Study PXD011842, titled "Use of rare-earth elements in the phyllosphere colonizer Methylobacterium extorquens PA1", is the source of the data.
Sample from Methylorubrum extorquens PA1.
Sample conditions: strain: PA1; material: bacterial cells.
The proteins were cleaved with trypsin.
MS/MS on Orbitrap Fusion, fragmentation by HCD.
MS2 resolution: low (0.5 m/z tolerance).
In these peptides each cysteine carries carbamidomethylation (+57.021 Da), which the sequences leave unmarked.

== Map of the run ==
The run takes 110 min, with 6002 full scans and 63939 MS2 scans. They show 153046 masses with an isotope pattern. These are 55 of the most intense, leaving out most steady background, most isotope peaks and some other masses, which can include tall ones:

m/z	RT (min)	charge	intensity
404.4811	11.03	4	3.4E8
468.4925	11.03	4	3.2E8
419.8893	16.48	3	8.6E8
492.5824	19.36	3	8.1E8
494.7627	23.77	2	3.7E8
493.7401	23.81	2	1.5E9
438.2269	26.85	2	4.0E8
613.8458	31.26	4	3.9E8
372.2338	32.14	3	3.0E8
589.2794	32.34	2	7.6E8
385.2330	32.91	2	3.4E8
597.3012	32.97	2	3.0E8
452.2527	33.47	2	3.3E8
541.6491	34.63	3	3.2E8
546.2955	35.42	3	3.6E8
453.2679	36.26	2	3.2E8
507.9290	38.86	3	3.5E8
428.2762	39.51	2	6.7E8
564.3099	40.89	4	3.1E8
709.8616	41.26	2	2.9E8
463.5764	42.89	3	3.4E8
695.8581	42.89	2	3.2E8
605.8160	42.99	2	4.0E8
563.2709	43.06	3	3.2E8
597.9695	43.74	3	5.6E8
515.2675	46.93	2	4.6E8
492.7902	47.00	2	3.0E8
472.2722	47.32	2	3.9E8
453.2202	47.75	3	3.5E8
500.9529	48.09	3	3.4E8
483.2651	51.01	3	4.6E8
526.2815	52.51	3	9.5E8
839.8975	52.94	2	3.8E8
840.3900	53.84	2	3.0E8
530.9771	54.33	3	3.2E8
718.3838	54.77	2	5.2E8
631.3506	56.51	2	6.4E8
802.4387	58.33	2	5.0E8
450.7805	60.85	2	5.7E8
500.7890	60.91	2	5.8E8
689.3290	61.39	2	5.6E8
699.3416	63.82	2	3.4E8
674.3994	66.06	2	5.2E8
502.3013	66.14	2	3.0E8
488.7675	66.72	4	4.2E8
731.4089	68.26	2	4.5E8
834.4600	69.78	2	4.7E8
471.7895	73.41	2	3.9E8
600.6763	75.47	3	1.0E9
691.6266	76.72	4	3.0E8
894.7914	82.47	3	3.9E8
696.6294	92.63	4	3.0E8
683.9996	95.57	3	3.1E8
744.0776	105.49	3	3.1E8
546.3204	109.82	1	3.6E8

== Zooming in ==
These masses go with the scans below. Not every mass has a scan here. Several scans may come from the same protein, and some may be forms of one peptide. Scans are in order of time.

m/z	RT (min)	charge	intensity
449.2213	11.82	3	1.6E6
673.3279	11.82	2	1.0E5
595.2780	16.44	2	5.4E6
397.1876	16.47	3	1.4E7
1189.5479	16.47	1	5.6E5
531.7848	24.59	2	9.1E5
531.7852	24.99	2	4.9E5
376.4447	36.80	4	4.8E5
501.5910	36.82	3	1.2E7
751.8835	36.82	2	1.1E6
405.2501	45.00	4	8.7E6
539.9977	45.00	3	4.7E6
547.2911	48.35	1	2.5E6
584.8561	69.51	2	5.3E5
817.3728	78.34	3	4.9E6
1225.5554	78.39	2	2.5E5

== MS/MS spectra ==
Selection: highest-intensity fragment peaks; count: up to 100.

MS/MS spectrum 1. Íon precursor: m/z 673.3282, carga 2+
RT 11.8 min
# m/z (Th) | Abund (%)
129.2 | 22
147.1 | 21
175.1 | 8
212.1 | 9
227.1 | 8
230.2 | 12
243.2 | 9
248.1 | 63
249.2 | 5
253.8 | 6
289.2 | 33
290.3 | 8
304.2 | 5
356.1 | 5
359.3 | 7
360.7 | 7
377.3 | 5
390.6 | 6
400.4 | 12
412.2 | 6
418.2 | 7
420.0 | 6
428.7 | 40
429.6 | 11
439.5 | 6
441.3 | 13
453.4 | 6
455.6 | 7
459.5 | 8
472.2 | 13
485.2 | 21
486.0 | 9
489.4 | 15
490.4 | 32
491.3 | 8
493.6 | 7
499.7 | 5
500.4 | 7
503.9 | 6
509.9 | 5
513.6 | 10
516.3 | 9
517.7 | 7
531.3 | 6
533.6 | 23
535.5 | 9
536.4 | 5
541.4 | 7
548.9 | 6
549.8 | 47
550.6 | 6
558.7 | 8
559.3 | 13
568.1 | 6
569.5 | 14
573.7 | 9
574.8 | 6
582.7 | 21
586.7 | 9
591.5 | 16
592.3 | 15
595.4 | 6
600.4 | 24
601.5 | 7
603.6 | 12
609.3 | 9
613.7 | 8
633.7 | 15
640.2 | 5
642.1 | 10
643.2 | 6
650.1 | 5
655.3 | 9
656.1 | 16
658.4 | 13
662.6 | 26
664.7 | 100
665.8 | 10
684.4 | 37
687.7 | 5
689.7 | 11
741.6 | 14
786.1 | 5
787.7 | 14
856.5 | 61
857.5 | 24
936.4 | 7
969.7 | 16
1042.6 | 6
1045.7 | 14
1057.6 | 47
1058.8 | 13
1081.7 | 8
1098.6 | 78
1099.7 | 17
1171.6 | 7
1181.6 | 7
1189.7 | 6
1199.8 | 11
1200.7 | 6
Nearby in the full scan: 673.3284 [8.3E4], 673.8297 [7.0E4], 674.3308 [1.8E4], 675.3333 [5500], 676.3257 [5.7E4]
Proposed sequence: RFHQDGDLETK - high, 99%
Protein: Glutamate synthase [NADPH] large chain (BK022_15095, A0A1S1P404, Methylorubrum extorquens)
Fragment matches:
mz,ion
147.1,y1
248.1,y2
377.3,y3
490.4,y4
662.6,y6
453.4,y8^2
1042.6,y9
1189.7,y10
595.4,y10^2
304.2,b2
441.3,b3
569.5,b4
684.4,b5
741.6,b6
856.5,b7
428.7,b7^2
969.7,b8
1098.6,b9
549.8,b9^2
1199.8,b10
230.2,y2-H2O
359.3,y3-H2O
1081.7,b9-NH3
1181.6,b10-H2O
541.4,a4
129.2,a1 or y1-H2O
664.7,precursor-H2O^2
491.3,y4 isotope
857.5,b7 isotope
1099.7,b9 isotope
1200.7,b10 isotope

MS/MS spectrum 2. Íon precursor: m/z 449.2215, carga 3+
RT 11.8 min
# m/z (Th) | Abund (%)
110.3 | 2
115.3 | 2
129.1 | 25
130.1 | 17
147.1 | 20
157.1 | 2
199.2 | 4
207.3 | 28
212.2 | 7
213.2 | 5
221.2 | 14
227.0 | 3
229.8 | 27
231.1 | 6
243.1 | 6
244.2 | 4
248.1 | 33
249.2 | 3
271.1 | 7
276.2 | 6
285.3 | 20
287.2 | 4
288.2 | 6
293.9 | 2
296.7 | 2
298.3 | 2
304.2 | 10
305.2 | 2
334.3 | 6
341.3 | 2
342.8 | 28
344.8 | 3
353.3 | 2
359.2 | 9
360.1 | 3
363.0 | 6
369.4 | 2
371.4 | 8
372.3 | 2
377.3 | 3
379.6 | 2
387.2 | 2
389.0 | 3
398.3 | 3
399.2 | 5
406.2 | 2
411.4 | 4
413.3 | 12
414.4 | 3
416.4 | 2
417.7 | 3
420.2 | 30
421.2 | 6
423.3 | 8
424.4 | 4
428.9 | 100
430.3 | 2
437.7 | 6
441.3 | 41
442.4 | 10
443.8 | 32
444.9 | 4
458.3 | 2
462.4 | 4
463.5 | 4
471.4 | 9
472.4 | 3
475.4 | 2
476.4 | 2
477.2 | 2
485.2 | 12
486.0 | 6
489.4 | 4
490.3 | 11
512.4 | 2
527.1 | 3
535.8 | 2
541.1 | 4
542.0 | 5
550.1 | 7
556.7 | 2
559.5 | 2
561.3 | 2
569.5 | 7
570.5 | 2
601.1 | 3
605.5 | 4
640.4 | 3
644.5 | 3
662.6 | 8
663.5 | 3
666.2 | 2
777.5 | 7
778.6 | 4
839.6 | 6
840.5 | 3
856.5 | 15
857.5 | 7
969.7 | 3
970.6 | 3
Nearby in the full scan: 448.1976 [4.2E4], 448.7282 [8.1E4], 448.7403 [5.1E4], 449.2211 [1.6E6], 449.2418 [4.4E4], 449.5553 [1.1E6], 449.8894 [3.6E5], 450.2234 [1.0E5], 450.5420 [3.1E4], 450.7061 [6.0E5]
Same neutral mass as scan 1, in a different charge state and at about the same time. Shared peaks include scan 1's b3, b7, b7^2, y1, y2, y3, y4 and y6.
Proposed sequence: RFHQDGDLETK - high, 99%
Protein: Glutamate synthase [NADPH] large chain (BK022_15095, A0A1S1P404, Methylorubrum extorquens)
Fragment matches:
mz,ion
147.1,y1
248.1,y2
377.3,y3
490.3,y4
605.5,y5
662.6,y6
777.5,y7
304.2,b2
441.3,b3
221.2,b3^2
285.3,b4^2
342.8,b5^2
856.5,b7
428.9,b7^2
485.2,b8^2
359.2,y3-H2O
423.3,b3-H2O
413.3,a3
129.1,a1 or y1-H2O
360.1,y3-H2O isotope
442.4,b3 isotope
663.5,y6 isotope
857.5,b7 isotope

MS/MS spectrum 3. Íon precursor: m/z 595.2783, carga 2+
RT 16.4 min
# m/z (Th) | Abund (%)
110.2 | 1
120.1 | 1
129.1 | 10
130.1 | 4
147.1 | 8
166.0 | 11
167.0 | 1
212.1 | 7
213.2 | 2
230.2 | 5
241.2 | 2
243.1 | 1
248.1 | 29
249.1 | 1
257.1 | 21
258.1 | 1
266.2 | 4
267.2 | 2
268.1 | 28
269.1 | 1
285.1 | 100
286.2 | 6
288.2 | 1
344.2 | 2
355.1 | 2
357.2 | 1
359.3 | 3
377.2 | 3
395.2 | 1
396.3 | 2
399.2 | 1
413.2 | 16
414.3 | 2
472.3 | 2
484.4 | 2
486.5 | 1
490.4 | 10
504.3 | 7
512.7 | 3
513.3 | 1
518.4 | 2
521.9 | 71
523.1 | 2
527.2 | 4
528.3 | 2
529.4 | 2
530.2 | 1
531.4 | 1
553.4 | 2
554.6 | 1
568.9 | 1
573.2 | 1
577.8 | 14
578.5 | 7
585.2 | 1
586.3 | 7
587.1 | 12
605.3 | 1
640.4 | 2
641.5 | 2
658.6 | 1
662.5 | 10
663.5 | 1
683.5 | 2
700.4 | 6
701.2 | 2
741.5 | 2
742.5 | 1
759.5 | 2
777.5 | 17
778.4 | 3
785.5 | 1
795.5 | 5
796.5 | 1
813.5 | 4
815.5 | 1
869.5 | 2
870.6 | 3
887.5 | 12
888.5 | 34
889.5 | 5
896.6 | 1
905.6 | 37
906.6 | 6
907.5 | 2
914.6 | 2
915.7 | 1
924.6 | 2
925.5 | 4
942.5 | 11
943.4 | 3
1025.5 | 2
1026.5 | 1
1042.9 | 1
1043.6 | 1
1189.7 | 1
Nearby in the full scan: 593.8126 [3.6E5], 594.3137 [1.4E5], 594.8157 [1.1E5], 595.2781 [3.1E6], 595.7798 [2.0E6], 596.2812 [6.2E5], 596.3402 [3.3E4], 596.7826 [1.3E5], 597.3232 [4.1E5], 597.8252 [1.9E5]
Relative to scan 1, this peptide measures about 156.10 Da lighter. Recurring here: scan 1's y1, y2, y3, y4 and y6. Moved by the same mass: that scan's b3 to 285.1 (b2 here), b4 to 413.2 (b3 here), b7 to 700.4 (b6 here), b8 to 813.5 (b7 here), b9 to 942.5 (b8 here).
Proposed sequence: FHQDGDLETK - high, 99%
Protein: Glutamate synthase [NADPH] large chain (BK022_15095, A0A1S1P404, Methylorubrum extorquens)
Fragment matches:
mz,ion
147.1,y1
248.1,y2
377.2,y3
490.4,y4
662.5,y6
777.5,y7
905.6,y8
521.9,y9^2
285.1,b2
413.2,b3
700.4,b6
813.5,b7
942.5,b8
129.1,y1-H2O
230.2,y2-H2O
359.3,y3-H2O
759.5,y7-H2O
887.5,y8-H2O
888.5,y8-NH3
268.1,b2-NH3
795.5,b7-H2O
924.6,b8-H2O
925.5,b8-NH3
257.1,a2
586.3,precursor-H2O^2
414.3,b3 isotope
663.5,y6 isotope
701.2,b6 isotope
778.4,y7 isotope
796.5,b7-H2O isotope
889.5,y8-NH3 isotope
906.6,y8 isotope
943.4,b8 isotope

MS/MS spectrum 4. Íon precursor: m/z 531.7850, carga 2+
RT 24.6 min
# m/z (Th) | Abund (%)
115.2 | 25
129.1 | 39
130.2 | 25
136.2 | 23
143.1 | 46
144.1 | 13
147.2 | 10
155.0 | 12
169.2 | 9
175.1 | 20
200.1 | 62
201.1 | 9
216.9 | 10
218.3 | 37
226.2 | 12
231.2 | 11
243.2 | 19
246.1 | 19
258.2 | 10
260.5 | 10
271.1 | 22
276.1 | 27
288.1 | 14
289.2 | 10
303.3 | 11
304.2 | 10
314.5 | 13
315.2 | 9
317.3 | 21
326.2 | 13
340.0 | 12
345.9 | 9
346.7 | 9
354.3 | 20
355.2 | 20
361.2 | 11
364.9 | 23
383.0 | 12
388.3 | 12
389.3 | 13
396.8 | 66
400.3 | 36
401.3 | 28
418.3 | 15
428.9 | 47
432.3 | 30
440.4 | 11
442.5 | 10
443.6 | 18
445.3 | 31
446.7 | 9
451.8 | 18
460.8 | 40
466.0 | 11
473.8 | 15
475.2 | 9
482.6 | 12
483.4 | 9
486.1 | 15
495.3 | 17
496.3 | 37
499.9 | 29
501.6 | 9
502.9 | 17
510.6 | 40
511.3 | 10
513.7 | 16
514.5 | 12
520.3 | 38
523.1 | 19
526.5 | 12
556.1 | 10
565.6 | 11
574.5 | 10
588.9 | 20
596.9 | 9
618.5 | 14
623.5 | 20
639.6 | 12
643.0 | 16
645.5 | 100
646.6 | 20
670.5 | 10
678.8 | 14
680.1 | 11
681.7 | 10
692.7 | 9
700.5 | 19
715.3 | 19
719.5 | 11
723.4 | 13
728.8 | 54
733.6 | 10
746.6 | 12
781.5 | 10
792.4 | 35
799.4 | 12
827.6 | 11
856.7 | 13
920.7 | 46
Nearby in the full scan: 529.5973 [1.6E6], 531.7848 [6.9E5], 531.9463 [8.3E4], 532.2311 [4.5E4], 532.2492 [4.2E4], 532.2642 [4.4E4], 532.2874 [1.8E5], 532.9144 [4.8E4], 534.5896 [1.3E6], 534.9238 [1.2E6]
Proposed sequence: AAGAM[+15.9949]LSGAVAK - high, 99%
Protein: Glutamate synthase [NADPH] large chain (BK022_15095, A0A1S1P404, Methylorubrum extorquens)
Fragment matches:
mz,ion
147.2,y1
218.3,y2
317.3,y3
388.3,y4
445.3,y5
645.5,y7
792.4,y8
396.8,y8^2
432.3,y9^2
920.7,y10
460.8,y10^2
496.3,y11^2
143.1,b2
200.1,b3
271.1,b4
418.3,b5
129.1,y1-H2O
400.3,b5-H2O
115.2,a2
243.2,a4
646.6,y7 isotope

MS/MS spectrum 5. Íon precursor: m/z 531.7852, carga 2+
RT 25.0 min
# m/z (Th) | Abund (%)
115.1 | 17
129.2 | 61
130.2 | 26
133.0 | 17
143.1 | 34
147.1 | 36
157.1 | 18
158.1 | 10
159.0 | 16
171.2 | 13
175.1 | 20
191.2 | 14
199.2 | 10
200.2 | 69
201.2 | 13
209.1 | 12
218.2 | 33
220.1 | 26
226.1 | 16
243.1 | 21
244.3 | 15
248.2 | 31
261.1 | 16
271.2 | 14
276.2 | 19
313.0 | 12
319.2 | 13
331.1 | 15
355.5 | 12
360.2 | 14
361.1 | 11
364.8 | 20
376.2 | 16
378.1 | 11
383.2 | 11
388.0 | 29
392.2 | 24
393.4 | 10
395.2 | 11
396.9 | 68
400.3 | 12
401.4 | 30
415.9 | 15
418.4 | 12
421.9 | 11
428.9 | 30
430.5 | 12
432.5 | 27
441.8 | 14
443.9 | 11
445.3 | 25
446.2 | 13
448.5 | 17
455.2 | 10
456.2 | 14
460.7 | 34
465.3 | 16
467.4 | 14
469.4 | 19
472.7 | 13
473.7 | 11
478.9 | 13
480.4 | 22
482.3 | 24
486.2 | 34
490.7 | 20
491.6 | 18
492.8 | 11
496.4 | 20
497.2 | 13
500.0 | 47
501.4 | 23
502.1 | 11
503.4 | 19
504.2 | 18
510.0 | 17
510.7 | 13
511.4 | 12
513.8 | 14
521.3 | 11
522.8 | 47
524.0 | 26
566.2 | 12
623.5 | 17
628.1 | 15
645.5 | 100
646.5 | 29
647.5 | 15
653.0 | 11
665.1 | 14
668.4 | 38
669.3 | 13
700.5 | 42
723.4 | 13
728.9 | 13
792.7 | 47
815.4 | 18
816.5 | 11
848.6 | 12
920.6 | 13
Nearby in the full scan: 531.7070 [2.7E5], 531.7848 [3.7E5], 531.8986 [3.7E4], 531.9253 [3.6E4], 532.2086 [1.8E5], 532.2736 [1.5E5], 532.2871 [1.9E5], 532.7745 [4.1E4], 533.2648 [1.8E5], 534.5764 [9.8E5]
Same precursor as scan 4 and at about the same time. Recurring here: that scan's b2, b4, y1, y2, y5, y7, y8^2 and y10^2.
Proposed sequence: AAGAM[+15.9949]LSGAVAK - high, 99%
Protein: Glutamate synthase [NADPH] large chain (BK022_15095, A0A1S1P404, Methylorubrum extorquens)
Fragment matches:
mz,ion
147.1,y1
218.2,y2
445.3,y5
645.5,y7
396.9,y8^2
460.7,y10^2
143.1,b2
271.2,b4
129.2,y1-H2O
115.1,a2
243.1,a4
200.2,b3 or y2-H2O
522.8,precursor-H2O^2
646.5,y7 isotope

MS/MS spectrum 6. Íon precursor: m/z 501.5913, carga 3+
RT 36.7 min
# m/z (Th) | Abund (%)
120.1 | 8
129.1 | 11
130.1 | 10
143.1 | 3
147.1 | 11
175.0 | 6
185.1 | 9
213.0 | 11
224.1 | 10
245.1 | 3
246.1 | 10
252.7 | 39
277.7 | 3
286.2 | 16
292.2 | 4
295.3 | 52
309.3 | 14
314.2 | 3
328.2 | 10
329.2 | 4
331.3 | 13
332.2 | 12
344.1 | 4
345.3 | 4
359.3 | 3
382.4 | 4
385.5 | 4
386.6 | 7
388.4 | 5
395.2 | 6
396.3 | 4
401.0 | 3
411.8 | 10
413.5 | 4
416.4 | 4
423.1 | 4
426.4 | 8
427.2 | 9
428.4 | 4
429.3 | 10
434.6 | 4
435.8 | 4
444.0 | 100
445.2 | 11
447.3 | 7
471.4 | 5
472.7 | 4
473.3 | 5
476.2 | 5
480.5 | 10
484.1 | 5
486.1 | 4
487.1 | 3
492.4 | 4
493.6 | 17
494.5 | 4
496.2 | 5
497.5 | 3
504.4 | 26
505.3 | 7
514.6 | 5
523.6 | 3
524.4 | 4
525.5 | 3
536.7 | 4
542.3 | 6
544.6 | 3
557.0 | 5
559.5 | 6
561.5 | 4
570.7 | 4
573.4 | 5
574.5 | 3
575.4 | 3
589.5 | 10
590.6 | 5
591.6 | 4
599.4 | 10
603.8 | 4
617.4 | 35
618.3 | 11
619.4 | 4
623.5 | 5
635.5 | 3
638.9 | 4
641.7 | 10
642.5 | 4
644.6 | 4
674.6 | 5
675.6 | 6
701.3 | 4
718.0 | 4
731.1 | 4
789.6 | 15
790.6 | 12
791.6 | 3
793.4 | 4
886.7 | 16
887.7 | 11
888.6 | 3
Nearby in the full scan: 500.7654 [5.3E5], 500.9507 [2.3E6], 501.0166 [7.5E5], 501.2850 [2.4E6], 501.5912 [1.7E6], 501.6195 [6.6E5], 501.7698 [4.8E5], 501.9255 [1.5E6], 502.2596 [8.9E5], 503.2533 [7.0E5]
Proposed sequence: HGHDGLPDDTIVVK - high, 99%
Protein: Glutamate synthase [NADPH] large chain (BK022_15095, A0A1S1P404, Methylorubrum extorquens)
Fragment matches:
mz,ion
147.1,y1
246.1,y2
345.3,y3
559.5,y5
789.6,y7
886.7,y8
444.0,y8^2
447.3,b4
224.1,b4^2
504.4,b5
252.7,b5^2
617.4,b6
309.3,b6^2
129.1,y1-H2O
429.3,b4-H2O
599.4,b6-H2O
505.3,b5 isotope
618.3,b6 isotope
887.7,y8 isotope

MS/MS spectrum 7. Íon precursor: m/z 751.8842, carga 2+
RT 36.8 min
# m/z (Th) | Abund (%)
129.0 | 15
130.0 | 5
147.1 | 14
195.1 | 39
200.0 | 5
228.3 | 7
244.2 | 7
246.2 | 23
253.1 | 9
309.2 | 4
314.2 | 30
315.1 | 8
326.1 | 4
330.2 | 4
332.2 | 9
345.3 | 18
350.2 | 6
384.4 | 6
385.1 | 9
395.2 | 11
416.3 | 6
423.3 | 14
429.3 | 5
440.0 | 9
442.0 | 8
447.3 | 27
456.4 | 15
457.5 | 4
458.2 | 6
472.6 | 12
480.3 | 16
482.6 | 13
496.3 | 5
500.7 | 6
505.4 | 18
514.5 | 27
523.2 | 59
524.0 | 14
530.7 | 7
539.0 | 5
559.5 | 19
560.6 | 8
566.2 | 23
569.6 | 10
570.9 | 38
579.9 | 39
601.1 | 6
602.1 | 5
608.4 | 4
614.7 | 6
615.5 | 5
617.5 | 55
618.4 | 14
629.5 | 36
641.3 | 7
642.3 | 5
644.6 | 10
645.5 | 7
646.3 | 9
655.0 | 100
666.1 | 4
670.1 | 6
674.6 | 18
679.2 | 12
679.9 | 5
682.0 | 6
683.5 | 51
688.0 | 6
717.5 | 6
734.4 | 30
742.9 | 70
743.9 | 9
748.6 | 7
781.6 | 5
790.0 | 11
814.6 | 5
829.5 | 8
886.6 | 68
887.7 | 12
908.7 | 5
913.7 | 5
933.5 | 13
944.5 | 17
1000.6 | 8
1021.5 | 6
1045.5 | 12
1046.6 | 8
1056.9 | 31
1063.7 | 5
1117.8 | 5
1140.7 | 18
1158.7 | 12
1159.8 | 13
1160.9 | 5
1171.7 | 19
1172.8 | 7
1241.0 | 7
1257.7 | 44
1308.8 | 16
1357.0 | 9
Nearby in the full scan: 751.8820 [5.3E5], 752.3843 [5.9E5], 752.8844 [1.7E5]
Same neutral mass as scan 6, at another charge and at about the same time. The peaks in common include scan 6's b4, b6, y1, y2, y3, y5 and y8.
Proposed sequence: HGHDGLPDDTIVVK - high, 99%
Protein: Glutamate synthase [NADPH] large chain (BK022_15095, A0A1S1P404, Methylorubrum extorquens)
Fragment matches:
mz,ion
147.1,y1
246.2,y2
345.3,y3
458.2,y4
559.5,y5
674.6,y6
886.6,y8
1056.9,y10
1171.7,y11
1308.8,y12
655.0,y12^2
683.5,y13^2
195.1,b2
332.2,b3
447.3,b4
617.5,b6
829.5,b8
944.5,b9
1045.5,b10
523.2,b10^2
1158.7,b11
579.9,b11^2
1257.7,b12
629.5,b12^2
1357.0,b13
679.2,b13^2
228.3,y2-H2O
314.2,b3-H2O
429.3,b4-H2O
1140.7,b11-H2O
742.9,precursor-H2O^2
560.6,y5 isotope
618.4,b6 isotope
887.7,y8 isotope
1046.6,b10 isotope
1172.8,y11 isotope

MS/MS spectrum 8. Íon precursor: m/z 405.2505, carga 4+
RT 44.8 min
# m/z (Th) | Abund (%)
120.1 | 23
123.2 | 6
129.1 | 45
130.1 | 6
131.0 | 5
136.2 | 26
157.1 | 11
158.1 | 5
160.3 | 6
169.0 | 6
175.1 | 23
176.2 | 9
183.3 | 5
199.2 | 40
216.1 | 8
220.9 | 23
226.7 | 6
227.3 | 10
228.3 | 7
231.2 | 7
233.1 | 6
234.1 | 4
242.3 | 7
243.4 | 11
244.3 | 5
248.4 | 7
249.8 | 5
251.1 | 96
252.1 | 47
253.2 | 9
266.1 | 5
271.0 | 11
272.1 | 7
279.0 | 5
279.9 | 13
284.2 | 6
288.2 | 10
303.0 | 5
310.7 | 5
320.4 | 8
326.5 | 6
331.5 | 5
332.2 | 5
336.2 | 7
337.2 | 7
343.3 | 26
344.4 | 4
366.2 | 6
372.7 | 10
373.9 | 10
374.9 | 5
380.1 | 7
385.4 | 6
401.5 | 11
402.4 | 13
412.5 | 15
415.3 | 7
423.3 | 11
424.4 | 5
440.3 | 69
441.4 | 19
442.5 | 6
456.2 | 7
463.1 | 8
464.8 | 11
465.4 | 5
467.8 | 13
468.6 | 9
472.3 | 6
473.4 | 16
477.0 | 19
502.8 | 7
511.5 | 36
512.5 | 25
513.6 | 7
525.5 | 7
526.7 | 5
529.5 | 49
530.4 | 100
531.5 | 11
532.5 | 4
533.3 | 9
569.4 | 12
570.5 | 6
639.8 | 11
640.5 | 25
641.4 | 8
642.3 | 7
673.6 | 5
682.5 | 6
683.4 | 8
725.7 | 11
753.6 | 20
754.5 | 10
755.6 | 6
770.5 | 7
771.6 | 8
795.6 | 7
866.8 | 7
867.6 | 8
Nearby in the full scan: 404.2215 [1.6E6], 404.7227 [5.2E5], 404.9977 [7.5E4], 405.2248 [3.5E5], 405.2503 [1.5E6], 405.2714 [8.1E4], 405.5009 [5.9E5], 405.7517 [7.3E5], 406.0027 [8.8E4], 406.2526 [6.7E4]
Proposed sequence: LIIRPSDALKAPPAR - high, 99%
Protein: Glutamate synthase [NADPH] large chain (BK022_15095, A0A1S1P404, Methylorubrum extorquens)
Fragment matches:
mz,ion
175.1,y1
343.3,y3
440.3,y4
220.9,y4^2
511.5,y5
412.5,y8^2
464.8,y13^3
227.3,b2
795.6,b7
157.1,y1-H2O
423.3,y4-NH3
199.2,a2
441.4,y4 isotope

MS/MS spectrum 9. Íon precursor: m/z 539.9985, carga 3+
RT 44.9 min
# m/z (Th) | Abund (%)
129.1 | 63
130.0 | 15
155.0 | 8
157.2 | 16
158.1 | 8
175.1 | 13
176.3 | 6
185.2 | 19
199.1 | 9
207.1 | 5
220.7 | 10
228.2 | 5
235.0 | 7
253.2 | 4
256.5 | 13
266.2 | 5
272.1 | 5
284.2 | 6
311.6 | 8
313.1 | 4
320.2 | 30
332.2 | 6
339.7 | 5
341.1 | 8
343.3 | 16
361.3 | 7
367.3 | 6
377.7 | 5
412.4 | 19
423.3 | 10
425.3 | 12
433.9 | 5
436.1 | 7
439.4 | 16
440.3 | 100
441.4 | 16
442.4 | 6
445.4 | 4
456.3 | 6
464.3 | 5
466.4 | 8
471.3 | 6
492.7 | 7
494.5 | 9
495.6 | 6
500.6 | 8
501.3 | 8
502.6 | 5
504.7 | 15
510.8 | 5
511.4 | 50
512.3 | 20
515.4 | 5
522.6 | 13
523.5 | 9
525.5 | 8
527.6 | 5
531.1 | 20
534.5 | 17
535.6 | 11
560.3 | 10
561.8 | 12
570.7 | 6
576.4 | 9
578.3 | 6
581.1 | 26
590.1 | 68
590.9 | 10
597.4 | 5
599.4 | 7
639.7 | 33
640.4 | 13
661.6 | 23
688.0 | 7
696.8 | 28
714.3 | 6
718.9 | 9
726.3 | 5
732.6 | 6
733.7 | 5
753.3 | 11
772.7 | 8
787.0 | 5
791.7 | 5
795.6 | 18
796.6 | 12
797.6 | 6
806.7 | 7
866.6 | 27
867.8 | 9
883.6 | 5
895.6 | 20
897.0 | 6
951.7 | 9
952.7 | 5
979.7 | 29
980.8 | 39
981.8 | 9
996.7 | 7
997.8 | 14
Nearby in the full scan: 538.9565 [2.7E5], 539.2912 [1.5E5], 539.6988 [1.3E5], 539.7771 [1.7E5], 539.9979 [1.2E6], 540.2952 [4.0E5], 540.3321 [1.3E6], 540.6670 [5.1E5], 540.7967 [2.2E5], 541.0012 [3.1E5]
Same neutral mass as scan 8, in a different charge state and at about the same time. The peaks in common include scan 8's b7, y1, y3, y4, y5 and y8^2.
Proposed sequence: LIIRPSDALKAPPAR - high, 99%
Protein: Glutamate synthase [NADPH] large chain (BK022_15095, A0A1S1P404, Methylorubrum extorquens)
Fragment matches:
mz,ion
175.1,y1
343.3,y3
440.3,y4
511.4,y5
256.5,y5^2
320.2,y6^2
412.4,y8^2
561.8,y11^2
696.8,y13^2
753.3,y14^2
795.6,b7
866.6,b8
433.9,b8^2
979.7,b9
590.1,b11^2
157.2,y1-H2O
423.3,y4-NH3
581.1,b11-H2O^2
639.7,y12^2 or y6
441.4,y4 isotope
512.3,y5 isotope
796.6,b7 isotope
867.8,b8 isotope

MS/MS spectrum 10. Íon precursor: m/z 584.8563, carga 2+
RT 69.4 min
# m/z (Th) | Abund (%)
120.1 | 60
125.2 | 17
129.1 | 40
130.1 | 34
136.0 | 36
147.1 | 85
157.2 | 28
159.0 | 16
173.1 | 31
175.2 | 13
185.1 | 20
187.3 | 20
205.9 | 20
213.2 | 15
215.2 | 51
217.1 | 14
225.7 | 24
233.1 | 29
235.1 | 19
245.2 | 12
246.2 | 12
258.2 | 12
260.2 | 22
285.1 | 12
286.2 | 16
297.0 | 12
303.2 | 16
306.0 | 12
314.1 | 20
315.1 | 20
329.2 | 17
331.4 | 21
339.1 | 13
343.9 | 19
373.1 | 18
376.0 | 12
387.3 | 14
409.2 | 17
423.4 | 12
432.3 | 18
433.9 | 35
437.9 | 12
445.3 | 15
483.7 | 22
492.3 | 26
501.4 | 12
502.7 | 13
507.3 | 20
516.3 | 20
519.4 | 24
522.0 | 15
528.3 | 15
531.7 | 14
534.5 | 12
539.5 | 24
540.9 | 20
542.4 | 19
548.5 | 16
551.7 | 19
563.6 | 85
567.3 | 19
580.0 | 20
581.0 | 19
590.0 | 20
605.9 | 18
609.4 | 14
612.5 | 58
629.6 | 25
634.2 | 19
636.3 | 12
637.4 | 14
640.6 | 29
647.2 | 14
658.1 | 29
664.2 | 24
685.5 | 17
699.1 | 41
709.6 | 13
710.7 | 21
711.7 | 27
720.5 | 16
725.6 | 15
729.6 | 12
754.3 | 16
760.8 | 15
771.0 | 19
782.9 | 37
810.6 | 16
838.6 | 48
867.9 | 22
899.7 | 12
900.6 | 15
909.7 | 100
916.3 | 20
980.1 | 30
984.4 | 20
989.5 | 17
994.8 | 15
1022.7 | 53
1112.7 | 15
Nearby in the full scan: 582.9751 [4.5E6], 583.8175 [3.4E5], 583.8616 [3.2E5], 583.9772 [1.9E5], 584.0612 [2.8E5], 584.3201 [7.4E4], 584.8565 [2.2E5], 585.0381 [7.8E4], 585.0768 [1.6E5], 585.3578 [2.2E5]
Proposed sequence: [+43.0058]-LIIRPSDALK - medium, 75%
Protein: Glutamate synthase [NADPH] large chain (BK022_15095, A0A1S1P404, Methylorubrum extorquens), if the peptide is right
Fragment matches:
mz,ion
147.1,y1
260.2,y2
331.4,y3
899.7,y8
157.2,b1
539.5,b4
838.6,b7
909.7,b8
1022.7,b9

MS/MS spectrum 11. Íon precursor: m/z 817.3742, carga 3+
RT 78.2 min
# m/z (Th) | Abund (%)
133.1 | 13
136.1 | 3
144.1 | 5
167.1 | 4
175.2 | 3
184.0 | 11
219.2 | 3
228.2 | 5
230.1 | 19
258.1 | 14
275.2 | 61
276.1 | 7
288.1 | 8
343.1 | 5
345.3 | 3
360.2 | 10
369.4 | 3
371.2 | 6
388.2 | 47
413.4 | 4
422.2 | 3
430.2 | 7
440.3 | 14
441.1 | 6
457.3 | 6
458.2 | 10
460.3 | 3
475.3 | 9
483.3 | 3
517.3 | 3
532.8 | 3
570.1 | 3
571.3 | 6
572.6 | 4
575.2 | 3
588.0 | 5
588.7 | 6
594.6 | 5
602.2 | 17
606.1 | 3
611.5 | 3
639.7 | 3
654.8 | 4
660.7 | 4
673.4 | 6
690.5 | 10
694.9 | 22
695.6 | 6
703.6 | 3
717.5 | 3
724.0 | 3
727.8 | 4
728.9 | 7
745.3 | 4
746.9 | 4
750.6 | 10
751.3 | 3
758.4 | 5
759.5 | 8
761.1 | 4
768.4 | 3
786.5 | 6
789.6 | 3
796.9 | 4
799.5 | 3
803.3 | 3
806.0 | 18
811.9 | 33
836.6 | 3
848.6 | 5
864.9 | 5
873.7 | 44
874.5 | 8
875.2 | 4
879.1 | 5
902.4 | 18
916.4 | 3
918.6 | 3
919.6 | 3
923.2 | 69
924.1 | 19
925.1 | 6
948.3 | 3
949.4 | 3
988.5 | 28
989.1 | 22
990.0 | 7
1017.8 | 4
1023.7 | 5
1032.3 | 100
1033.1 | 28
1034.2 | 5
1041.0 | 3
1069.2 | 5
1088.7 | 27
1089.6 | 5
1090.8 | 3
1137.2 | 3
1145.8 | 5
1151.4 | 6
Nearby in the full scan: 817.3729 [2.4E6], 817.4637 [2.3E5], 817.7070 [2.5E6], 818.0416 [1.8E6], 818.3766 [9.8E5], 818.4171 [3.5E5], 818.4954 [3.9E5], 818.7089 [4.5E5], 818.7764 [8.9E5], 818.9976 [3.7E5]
Proposed sequence: CNLSMVDLEPVEEEDDLMRR - high, 99%
Protein: Glutamate synthase [NADPH] large chain (BK022_15095, A0A1S1P404, Methylorubrum extorquens)
Fragment matches:
mz,ion
175.2,y1
690.5,y5
873.7,y14^2
923.2,y15^2
988.5,y16^2
1032.3,y17^2
1088.7,y18^2
275.2,b2
388.2,b3
475.3,b4
258.1,b2-NH3
133.1,a1
360.2,a3

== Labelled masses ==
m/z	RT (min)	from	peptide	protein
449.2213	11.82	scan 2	RFHQDGDLETK	Glutamate synthase [NADPH] large chain (A0A1S1P404)
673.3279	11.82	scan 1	RFHQDGDLETK	Glutamate synthase [NADPH] large chain (A0A1S1P404)
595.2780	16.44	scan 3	FHQDGDLETK	Glutamate synthase [NADPH] large chain (A0A1S1P404)
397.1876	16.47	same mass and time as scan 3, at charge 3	FHQDGDLETK	Glutamate synthase [NADPH] large chain (A0A1S1P404)
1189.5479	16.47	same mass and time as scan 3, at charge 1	FHQDGDLETK	Glutamate synthase [NADPH] large chain (A0A1S1P404)
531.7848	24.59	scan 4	AAGAM[+15.9949]LSGAVAK	Glutamate synthase [NADPH] large chain (A0A1S1P404)
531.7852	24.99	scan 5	AAGAM[+15.9949]LSGAVAK	Glutamate synthase [NADPH] large chain (A0A1S1P404)
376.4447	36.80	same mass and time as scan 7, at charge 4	HGHDGLPDDTIVVK	Glutamate synthase [NADPH] large chain (A0A1S1P404)
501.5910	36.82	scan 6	HGHDGLPDDTIVVK	Glutamate synthase [NADPH] large chain (A0A1S1P404)
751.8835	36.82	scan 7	HGHDGLPDDTIVVK	Glutamate synthase [NADPH] large chain (A0A1S1P404)
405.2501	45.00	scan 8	LIIRPSDALKAPPAR	Glutamate synthase [NADPH] large chain (A0A1S1P404)
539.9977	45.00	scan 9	LIIRPSDALKAPPAR	Glutamate synthase [NADPH] large chain (A0A1S1P404)
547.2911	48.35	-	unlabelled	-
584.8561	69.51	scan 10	[+43.0058]-LIIRPSDALK (uncertain)	Glutamate synthase [NADPH] large chain (A0A1S1P404), if the peptide is right
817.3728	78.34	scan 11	CNLSMVDLEPVEEEDDLMRR	Glutamate synthase [NADPH] large chain (A0A1S1P404)
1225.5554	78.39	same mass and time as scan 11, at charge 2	CNLSMVDLEPVEEEDDLMRR	Glutamate synthase [NADPH] large chain (A0A1S1P404)

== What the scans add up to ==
- Scans 1, 2, 3, 4, 5, 6, 7, 8, 9 and 11: 6 peptides of Glutamate synthase [NADPH] large chain (BK022_15095, A0A1S1P404, Methylorubrum extorquens). These scans cover residues 1307-1318, 1320-1333, 1371-1385 and 1471-1500 of its 1572 residues. Scan 10 may belong here too.